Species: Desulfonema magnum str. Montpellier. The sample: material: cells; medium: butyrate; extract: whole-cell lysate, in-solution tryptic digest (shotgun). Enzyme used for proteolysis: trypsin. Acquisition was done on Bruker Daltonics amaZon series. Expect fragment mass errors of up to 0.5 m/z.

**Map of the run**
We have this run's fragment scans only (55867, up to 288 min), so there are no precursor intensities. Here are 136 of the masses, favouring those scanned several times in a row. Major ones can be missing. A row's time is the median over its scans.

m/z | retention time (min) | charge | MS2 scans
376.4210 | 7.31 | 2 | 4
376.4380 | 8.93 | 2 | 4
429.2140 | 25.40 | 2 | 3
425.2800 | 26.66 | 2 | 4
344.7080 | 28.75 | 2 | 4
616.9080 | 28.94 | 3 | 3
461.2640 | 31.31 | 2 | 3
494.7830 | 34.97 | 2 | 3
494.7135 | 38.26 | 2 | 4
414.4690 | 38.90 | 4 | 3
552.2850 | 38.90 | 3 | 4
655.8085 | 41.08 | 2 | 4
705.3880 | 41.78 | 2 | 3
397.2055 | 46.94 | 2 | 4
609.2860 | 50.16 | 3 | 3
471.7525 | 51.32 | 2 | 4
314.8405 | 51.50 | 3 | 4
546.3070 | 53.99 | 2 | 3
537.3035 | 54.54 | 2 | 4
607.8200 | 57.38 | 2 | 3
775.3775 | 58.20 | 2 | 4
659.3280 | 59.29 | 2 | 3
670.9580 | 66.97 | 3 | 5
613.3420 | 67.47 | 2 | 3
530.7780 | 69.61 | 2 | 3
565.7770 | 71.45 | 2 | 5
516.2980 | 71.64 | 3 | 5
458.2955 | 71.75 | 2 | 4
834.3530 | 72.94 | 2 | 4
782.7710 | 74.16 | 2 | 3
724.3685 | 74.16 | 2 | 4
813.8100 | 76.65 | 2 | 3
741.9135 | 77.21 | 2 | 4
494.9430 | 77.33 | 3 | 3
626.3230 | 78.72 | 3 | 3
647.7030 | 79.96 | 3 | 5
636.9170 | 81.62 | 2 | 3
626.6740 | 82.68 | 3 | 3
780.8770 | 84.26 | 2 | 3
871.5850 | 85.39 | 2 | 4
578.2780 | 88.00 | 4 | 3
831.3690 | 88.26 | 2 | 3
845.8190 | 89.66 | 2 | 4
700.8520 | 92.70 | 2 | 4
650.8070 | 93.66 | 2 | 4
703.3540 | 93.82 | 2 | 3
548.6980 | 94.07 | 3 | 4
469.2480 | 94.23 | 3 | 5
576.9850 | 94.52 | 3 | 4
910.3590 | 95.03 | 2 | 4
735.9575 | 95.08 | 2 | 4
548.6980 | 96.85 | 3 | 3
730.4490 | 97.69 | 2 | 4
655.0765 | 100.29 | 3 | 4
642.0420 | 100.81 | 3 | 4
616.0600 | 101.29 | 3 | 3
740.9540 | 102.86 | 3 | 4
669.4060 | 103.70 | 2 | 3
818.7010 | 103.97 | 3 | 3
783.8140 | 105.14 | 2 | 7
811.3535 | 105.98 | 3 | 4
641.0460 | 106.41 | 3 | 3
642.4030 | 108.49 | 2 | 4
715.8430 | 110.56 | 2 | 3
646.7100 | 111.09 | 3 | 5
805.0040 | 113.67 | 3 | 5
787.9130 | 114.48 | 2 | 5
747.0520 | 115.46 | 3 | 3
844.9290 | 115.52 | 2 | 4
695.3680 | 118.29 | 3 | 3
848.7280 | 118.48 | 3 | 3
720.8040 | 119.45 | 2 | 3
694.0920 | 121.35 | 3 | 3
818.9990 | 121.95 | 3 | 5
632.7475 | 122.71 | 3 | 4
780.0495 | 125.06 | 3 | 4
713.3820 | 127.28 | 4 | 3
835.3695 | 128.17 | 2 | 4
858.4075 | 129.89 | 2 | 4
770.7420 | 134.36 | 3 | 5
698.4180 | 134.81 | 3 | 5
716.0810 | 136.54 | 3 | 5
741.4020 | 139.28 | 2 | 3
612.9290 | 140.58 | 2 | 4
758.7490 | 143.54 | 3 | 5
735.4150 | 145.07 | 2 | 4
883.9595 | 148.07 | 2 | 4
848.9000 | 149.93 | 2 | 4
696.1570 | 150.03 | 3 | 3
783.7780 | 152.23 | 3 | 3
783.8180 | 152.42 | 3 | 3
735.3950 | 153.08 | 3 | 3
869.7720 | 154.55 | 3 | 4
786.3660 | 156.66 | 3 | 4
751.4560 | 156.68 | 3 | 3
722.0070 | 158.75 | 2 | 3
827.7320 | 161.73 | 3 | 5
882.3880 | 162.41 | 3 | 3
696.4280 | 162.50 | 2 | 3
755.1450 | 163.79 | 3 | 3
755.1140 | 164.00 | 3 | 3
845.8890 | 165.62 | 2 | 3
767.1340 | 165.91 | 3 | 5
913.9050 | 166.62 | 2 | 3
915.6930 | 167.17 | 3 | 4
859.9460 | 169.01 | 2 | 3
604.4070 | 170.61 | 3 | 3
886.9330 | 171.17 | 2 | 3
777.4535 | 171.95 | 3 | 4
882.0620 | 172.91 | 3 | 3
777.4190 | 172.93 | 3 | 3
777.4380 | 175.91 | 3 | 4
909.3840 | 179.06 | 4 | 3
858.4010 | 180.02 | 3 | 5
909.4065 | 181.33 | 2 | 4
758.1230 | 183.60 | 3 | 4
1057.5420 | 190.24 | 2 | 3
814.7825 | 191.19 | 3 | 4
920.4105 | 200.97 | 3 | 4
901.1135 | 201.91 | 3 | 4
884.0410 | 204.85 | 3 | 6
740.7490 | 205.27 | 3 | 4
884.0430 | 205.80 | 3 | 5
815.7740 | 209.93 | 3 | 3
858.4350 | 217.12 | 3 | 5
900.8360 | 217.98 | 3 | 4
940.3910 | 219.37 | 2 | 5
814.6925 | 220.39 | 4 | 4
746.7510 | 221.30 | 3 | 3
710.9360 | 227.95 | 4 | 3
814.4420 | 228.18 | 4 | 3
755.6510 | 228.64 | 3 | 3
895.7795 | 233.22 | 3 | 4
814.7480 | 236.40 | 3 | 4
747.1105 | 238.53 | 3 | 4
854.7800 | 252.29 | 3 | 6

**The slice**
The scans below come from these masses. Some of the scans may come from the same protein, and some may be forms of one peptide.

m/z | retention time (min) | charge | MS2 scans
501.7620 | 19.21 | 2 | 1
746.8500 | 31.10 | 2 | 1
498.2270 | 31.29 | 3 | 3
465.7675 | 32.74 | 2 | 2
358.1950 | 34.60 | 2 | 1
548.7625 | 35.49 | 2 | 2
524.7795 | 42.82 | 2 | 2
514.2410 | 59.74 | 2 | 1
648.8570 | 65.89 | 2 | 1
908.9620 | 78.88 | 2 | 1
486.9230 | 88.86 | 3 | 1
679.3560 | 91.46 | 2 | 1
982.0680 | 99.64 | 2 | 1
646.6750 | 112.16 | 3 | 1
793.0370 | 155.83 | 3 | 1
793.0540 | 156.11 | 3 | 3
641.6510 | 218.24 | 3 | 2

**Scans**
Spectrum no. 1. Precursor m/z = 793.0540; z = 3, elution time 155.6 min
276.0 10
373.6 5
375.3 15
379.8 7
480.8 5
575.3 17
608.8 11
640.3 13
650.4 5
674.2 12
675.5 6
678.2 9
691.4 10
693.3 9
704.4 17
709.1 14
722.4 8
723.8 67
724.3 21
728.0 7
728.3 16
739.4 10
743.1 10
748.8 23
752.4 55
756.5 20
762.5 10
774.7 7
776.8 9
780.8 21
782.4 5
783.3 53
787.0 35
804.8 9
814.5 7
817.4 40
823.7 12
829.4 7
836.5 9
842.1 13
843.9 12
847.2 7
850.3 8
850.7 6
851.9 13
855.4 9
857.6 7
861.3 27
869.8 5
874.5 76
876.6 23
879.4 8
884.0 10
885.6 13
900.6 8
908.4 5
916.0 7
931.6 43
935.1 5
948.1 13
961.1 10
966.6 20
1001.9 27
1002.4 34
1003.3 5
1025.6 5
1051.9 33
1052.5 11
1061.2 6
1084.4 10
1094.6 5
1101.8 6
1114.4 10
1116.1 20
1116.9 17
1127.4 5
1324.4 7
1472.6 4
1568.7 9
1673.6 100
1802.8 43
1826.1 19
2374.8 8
Assignment: HDDIPEQAFYMVGGIEEAVEK
ID confidence: near certain
Fragment annotation:
mz,ion
276.0,y2
375.3,y3
575.3,y5
704.4,y6
817.4,y7
874.5,y8
931.6,y9
1324.4,y12
900.6,y16^2+
608.8,b10^2+
674.2,b11^2+
723.8,b12^2+
752.4,b13^2+
780.8,b14^2+
1673.6,b15
1802.8,b16
966.6,b17^2+
1002.4,b18^2+
1051.9,b19^2+
1116.1,b20^2+
1025.6,a9
787.0,precursor-H2O^3+

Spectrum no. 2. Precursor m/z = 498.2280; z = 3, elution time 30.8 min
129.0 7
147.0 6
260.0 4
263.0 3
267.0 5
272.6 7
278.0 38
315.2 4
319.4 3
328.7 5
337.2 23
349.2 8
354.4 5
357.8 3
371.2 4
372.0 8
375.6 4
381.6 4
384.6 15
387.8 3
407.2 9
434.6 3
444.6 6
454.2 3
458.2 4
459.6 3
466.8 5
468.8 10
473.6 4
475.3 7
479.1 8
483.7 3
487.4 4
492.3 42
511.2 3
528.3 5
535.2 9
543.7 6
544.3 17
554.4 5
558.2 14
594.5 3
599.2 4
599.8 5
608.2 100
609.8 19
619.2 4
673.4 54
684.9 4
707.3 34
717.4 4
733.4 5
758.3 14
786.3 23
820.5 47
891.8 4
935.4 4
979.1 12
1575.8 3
Assignment: TREGNDLYHEMK
ID confidence: near certain
Fragment annotation:
mz,ion
147.0,y1
278.0,y2
407.2,y3
544.3,y4
272.6,y4^2+
707.3,y5
354.4,y5^2+
820.5,y6
935.4,y7
558.2,b5
673.4,b6
337.2,b6^2+
786.3,b7
475.3,b8^2+
543.7,b9^2+
608.2,b10^2+
129.0,y1-H2O
384.6,b7-H2O^2+
599.2,b10-H2O^2+
758.3,a7
535.2,b9-NH3^2+ or b9-H2O^2+
492.3,precursor-H2O^3+

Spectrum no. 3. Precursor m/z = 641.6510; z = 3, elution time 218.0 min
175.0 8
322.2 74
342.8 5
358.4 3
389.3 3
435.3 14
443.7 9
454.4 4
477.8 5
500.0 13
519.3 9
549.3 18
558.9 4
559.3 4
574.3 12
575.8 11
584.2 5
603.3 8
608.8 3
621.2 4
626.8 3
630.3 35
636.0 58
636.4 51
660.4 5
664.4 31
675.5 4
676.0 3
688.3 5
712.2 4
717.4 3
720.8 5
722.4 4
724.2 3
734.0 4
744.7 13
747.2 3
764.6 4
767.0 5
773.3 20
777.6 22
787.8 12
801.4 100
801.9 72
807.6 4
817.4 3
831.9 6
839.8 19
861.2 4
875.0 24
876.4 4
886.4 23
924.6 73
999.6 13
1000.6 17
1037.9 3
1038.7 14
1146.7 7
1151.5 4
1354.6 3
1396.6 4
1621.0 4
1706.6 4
Assignment: DEEGQDVLIFIDNIFR
ID confidence: near certain
Fragment annotation:
mz,ion
322.2,y2
435.3,y3
549.3,y4
664.4,y5
777.6,y6
389.3,y6^2+
924.6,y7
519.3,y8^2+
575.8,y9^2+
747.2,y12^2+
839.8,y14^2+
559.3,b5
773.3,b7
886.4,b8
443.7,b8^2+
999.6,b9
500.0,b9^2+
1146.7,b10
630.3,b11^2+
744.7,b13^2+
801.4,b14^2+
875.0,b15^2+
636.0,precursor-H2O^3+

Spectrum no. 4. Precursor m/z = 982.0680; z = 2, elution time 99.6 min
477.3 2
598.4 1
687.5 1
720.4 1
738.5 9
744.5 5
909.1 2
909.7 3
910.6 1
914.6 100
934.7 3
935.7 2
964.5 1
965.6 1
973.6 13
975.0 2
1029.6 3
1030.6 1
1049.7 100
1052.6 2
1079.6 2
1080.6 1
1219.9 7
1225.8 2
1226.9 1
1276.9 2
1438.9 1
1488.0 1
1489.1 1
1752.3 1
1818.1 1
Assignment: VLNVVGRPVDGLGPISQDK
ID confidence: very likely
Fragment annotation:
mz,ion
477.3,y4
687.5,y6
744.5,y7
914.6,y9
1029.6,y10
738.5,b7
934.7,b9
1049.7,b10
1219.9,b12
1276.9,b13
909.1,b18^2+
935.7,b9 isotope
1030.6,y10 isotope

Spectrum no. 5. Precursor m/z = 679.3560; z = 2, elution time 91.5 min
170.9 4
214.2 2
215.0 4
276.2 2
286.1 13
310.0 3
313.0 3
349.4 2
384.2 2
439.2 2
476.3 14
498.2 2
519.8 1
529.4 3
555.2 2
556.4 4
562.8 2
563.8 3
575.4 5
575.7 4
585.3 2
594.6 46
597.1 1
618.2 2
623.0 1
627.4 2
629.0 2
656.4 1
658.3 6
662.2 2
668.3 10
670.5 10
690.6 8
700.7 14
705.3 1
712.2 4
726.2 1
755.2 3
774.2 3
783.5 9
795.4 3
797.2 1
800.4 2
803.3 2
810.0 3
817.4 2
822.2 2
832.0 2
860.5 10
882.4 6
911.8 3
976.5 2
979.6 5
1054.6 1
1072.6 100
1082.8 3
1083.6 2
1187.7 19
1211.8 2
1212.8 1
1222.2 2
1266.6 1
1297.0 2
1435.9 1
Assignment: AVDPDGLDVSLEK
ID confidence: near certain
Fragment annotation:
mz,ion
276.2,y2
476.3,y4
575.4,y5
690.6,y6
803.3,y7
860.5,y8
1072.6,y10
1187.7,y11
594.6,y11^2+
286.1,b3
555.2,b6
668.3,b7
783.5,b8
882.4,b9
1082.8,b11
670.5,precursor-H2O^2+

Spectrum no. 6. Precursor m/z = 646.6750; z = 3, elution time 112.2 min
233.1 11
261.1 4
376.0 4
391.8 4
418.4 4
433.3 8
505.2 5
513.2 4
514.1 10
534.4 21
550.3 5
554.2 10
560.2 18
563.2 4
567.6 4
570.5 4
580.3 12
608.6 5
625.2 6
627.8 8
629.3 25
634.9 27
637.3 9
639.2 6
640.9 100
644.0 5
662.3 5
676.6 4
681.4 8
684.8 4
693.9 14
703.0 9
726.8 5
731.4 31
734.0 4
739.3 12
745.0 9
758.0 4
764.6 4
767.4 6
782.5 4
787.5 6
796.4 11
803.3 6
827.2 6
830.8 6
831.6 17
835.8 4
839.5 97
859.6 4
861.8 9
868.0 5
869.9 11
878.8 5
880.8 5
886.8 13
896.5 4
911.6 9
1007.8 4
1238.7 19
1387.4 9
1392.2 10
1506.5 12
Assignment: FLSQPFHVAETFTGTAGK
ID confidence: near certain
Fragment annotation:
mz,ion
433.3,y5
534.4,y6
681.4,y7
782.5,y8
391.8,y8^2+
911.6,y9
731.4,y14^2+
839.5,y16^2+
560.2,y16^3+
261.1,b2
514.1,b9^2+
629.3,b11^2+
703.0,b12^2+
868.0,b16^2+
505.2,b9-H2O^2+
693.9,b12-H2O^2+
233.1,a2
640.9,precursor-H2O^3+

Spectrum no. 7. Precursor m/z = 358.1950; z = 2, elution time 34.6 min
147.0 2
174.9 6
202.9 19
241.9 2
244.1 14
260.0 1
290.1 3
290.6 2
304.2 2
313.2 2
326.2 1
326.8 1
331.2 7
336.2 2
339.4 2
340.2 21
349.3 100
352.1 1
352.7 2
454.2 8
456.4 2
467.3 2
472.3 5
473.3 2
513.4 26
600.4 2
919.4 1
Assignment: DSGVLPK
ID confidence: near certain
Fragment annotation:
mz,ion
147.0,y1
244.1,y2
456.4,y4
513.4,y5
202.9,b2
472.3,b5
340.2,y3-NH3
241.9,b3-H2O
454.2,b5-H2O
174.9,a2
331.2,a4
349.3,precursor-H2O^2+
473.3,b5 isotope

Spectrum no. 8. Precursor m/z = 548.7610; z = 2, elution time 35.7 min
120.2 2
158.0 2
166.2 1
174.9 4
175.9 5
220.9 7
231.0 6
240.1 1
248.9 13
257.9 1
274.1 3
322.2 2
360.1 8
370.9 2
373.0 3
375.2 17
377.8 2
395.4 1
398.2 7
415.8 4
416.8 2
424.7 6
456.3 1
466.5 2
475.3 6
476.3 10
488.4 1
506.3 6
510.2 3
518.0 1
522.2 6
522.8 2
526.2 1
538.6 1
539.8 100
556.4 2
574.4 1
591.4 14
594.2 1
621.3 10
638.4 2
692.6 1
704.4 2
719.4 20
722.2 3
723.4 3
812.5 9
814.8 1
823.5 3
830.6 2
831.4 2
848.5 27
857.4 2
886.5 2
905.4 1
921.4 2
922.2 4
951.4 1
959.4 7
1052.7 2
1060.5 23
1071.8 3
Assignment: FTEQDTTVR
ID confidence: near certain
Fragment annotation:
mz,ion
274.1,y2
375.2,y3
476.3,y4
591.4,y5
719.4,y6
848.5,y7
424.7,y7^2+
475.3,y8^2+
506.3,b4
621.3,b5
722.2,b6
823.5,b7
158.0,y1-NH3
231.0,b2-H2O
360.1,b3-H2O
704.4,b6-H2O
539.8,precursor-H2O^2+

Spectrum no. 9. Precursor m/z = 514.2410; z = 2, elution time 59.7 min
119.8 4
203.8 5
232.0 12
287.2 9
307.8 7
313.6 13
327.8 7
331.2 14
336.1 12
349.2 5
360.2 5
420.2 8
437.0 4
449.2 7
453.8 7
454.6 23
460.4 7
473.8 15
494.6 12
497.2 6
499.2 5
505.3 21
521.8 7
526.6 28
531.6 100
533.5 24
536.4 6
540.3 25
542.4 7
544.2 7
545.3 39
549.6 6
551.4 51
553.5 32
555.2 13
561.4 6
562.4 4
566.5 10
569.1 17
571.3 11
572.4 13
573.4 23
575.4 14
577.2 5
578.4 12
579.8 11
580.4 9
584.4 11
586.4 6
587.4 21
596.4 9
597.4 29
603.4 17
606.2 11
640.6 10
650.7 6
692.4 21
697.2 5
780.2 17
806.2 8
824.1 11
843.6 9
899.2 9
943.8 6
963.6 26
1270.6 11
Assignment: MGM(+15.99)FGGAGVGK
ID confidence: very likely
Close rivals: M(+15.99)GMFGGAGVGK (long shot)
These differ only in where the modification sits.
Fragment annotation under the best match:
mz,ion
360.2,y4
545.3,y7
692.4,y8
420.2,y9^2+
336.1,b3
540.3,b5
597.4,b6
824.1,b9
806.2,b9-H2O
697.2,a8
505.3,precursor-H2O^2+

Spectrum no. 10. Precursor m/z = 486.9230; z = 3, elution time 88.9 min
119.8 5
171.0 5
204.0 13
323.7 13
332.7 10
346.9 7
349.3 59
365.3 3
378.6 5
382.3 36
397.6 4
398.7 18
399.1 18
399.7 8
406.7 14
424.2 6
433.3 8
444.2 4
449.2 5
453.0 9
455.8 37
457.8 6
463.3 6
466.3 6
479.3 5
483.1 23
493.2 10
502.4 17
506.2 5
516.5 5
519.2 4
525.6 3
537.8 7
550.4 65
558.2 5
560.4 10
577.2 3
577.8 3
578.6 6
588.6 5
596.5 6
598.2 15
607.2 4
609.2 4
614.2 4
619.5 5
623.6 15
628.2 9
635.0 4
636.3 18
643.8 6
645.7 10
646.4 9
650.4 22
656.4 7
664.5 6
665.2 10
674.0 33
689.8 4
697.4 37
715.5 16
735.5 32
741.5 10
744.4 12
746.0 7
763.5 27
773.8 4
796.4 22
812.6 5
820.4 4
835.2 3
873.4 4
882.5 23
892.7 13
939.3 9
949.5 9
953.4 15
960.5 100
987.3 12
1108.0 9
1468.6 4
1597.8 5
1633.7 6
Assignment: KGFSILADC(+57.02)YVGK picked at isotope +1
ID confidence: likely
Fragment annotation:
mz,ion
204.0,y2
466.3,y4
741.5,y6
406.7,y7^2+
463.3,y8^2+
665.2,y12^2+
646.4,b6
323.7,b6^2+
578.6,b10^2+
449.2,y4-NH3
609.2,y5-NH3

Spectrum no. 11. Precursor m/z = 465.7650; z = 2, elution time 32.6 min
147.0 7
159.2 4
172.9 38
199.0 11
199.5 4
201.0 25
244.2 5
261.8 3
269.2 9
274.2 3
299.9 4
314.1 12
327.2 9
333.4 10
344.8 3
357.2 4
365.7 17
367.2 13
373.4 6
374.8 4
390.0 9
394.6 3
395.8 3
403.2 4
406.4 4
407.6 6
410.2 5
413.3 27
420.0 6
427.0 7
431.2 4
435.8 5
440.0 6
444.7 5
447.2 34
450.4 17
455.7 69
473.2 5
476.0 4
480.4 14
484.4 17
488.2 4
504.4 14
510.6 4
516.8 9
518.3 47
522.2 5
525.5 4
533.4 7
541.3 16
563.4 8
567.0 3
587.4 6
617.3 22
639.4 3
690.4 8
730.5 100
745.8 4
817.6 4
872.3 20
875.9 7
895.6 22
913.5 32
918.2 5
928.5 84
Assignment: TVIVAGGADK
ID confidence: near certain
Fragment annotation:
mz,ion
147.0,y1
333.4,y3
390.0,y4
447.2,y5
518.3,y6
617.3,y7
730.5,y8
365.7,y8^2+
201.0,b2
314.1,b3
413.3,b4
484.4,b5
541.3,b6
244.2,y2-H2O
172.9,a2

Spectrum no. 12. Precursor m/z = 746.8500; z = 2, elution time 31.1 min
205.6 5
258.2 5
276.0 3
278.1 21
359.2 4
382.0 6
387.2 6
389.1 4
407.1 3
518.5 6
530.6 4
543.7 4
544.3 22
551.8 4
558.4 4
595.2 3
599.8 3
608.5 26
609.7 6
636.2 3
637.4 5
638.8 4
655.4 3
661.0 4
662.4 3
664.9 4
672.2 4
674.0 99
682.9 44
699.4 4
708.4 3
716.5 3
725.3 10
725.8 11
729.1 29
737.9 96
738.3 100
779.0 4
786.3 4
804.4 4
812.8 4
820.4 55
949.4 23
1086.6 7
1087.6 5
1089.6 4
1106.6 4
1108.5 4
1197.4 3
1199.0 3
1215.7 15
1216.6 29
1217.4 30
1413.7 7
The same neutral mass as scan 2, in a different charge state and at about the same time. The peaks in common include that scan's b5, b7, b10^2+, y2, y3, y4 and y6.
Assignment: TREGNDLYHEMK
ID confidence: near certain
Fragment annotation:
mz,ion
278.1,y2
407.1,y3
544.3,y4
820.4,y6
1106.6,y9
258.2,b2
387.2,b3
558.4,b5
786.3,b7
949.4,b8
1086.6,b9
1215.7,b10
608.5,b10^2+
674.0,b11^2+
389.1,y3-H2O
655.4,b6-H2O
359.2,a3
738.3,precursor-H2O^2+
1087.6,b9 isotope

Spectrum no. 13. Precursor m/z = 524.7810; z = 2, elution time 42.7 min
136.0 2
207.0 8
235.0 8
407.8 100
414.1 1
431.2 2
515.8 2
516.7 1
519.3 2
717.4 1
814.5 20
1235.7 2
Assignment: AYPVVDQEK
ID confidence: near certain
Fragment annotation:
mz,ion
519.3,y4
717.4,y6
814.5,y7
407.8,y7^2+
235.0,b2
431.2,b4
207.0,a2
515.8,precursor-H2O^2+
136.0,Imm-Y

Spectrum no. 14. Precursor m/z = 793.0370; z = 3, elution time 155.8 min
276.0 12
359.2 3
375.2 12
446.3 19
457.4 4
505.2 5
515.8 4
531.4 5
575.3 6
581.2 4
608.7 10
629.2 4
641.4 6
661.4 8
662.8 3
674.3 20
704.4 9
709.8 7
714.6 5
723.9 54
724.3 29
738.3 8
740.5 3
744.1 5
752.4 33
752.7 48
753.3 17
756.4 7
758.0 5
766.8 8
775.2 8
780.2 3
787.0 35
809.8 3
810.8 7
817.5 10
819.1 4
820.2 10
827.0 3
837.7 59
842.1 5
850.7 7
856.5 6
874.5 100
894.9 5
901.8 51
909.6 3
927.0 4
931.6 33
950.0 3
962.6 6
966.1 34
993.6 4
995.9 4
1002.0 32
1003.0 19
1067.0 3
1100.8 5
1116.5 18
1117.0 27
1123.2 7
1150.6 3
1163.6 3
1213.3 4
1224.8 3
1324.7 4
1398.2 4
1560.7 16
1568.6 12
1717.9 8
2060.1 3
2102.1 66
The same precursor as scan 1 and at about the same time. Recurring here: that scan's b18^2+, y3, y5, y6, y7, y8, y9 and y12.
Assignment: HDDIPEQAFYMVGGIEEAVEK
ID confidence: near certain
Fragment annotation:
mz,ion
375.2,y3
446.3,y4
575.3,y5
704.4,y6
817.5,y7
874.5,y8
931.6,y9
515.8,y10^2+
581.2,y11^2+
1324.7,y12
662.8,y12^2+
608.7,b10^2+
674.3,b11^2+
723.9,b12^2+
752.7,b13^2+
1560.7,b14
837.7,b15^2+
901.8,b16^2+
966.1,b17^2+
1002.0,b18^2+
2102.1,b19
856.5,y8-H2O
827.0,y15-H2O^2+
787.0,precursor-H2O^3+

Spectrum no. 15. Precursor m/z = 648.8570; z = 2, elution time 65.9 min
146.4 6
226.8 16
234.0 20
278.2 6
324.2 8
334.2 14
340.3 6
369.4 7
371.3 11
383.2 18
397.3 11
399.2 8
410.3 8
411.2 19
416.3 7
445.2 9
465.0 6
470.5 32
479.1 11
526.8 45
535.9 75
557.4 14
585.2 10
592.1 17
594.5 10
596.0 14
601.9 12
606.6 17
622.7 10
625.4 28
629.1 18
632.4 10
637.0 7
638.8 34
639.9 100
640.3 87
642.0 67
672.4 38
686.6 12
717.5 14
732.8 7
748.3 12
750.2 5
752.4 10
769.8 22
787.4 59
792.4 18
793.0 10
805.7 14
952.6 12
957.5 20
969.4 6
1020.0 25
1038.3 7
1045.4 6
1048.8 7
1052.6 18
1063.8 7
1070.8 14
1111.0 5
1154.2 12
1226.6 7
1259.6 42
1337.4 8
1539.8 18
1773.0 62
Assignment: ILLAVDDSVHSK
ID confidence: near certain
Fragment annotation:
mz,ion
234.0,y2
371.3,y3
470.5,y4
557.4,y5
672.4,y6
787.4,y7
957.5,y9
479.1,y9^2+
1070.8,y10
535.9,y10^2+
340.3,b3
411.2,b4
625.4,b6
1063.8,b10
1052.6,y10-H2O
526.8,y10-H2O^2+
1045.4,b10-H2O
383.2,a4
639.9,precursor-H2O^2+

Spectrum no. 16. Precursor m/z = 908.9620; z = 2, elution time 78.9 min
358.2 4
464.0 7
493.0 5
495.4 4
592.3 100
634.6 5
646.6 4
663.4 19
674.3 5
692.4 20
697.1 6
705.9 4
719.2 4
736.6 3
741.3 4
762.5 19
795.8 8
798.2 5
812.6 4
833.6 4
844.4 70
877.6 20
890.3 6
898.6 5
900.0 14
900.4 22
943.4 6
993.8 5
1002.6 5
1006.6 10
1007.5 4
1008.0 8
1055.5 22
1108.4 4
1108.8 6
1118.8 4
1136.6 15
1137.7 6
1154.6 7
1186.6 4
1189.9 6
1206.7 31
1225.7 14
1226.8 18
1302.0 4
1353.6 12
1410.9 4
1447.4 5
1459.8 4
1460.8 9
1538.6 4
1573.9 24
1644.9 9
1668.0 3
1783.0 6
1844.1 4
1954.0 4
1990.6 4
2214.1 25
Assignment: ATYAGFVTEDVAPHNPK
ID confidence: near certain
Fragment annotation:
mz,ion
358.2,y3
495.4,y4
592.3,y5
663.4,y6
762.5,y7
877.6,y8
1006.6,y9
1206.7,y11
1353.6,y12
1410.9,y13
705.9,y13^2+
741.3,y14^2+
1644.9,y15
1055.5,b10
1154.6,b11
1225.7,b12
1459.8,b14
1573.9,b15
646.6,y6-NH3
1189.9,y11-NH3
697.1,y13-H2O^2+
692.4,b7-H2O
1136.6,b11-H2O
900.0,precursor-H2O^2+
1007.5,y9 isotope
1137.7,b11-H2O isotope

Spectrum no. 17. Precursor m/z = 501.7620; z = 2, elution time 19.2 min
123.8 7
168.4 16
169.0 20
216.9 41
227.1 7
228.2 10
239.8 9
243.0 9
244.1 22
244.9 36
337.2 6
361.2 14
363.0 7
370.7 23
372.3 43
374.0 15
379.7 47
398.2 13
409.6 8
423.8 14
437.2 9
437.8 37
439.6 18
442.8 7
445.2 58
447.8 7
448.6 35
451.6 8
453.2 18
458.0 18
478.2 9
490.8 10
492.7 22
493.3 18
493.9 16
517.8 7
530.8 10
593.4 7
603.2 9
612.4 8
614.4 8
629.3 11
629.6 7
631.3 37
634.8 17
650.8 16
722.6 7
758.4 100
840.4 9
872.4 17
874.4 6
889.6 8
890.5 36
Assignment: IMEQEKPK
ID confidence: very likely
Fragment annotation:
mz,ion
244.1,y2
372.3,y3
629.3,y5
758.4,y6
379.7,y6^2+
889.6,y7
445.2,y7^2+
244.9,b2
374.0,b3
631.3,b5
612.4,y5-NH3
872.4,y7-NH3
216.9,a2
492.7,precursor-H2O^2+

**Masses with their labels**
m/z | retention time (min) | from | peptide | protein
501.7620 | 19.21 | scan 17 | IMEQEKPK | Zinc ribbon domain-containing protein (A0A975BGP6)
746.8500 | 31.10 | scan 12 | TREGNDLYHEMK | atpD
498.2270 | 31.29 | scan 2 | TREGNDLYHEMK | atpD
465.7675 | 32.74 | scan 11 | TVIVAGGADK | DUF4198 (A0A975GT04)
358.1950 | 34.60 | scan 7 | DSGVLPK | atpD
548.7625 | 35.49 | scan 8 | FTEQDTTVR | atpD
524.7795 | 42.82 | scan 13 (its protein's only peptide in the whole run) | AYPVVDQEK | 4Fe-4S cluster protein (A0A975BTB7) (rests on one peptide)
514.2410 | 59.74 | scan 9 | MGM(+15.99)FGGAGVGK (site uncertain) | atpD
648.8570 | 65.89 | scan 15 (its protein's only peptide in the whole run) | ILLAVDDSVHSK | Universal stress protein A family protein (A0A975GKZ9) (rests on one peptide)
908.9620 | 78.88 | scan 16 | ATYAGFVTEDVAPHNPK | DUF4198 (A0A975GT04)
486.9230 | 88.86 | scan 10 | KGFSILADC(+57.02)YVGK picked at isotope +1 (uncertain) | Zinc ribbon domain-containing protein (A0A975BGP6), if the peptide is right
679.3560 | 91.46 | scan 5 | AVDPDGLDVSLEK | DUF4198 (A0A975GT04)
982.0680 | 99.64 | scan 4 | VLNVVGRPVDGLGPISQDK | atpD
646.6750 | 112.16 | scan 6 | FLSQPFHVAETFTGTAGK | atpD
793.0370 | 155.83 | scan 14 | HDDIPEQAFYMVGGIEEAVEK | atpD
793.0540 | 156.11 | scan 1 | HDDIPEQAFYMVGGIEEAVEK | atpD
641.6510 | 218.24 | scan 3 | DEEGQDVLIFIDNIFR | atpD

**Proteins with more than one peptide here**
- Scans 1, 2, 3, 4, 6, 7, 8, 9, 12 and 14: 8 peptides of ATP synthase subunit beta (atpD, A0A975BXK7). These scans cover residues 95-113, 124-132, 153-163, 191-209, 240-255, 408-425 and 444-464 of its 471 residues.
- Scans 5, 11 and 16: 3 peptides of DUF4198 (dnm_086620, A0A975GT04). These scans cover residues 73-85, 142-151 and 196-212 of its 273 residues.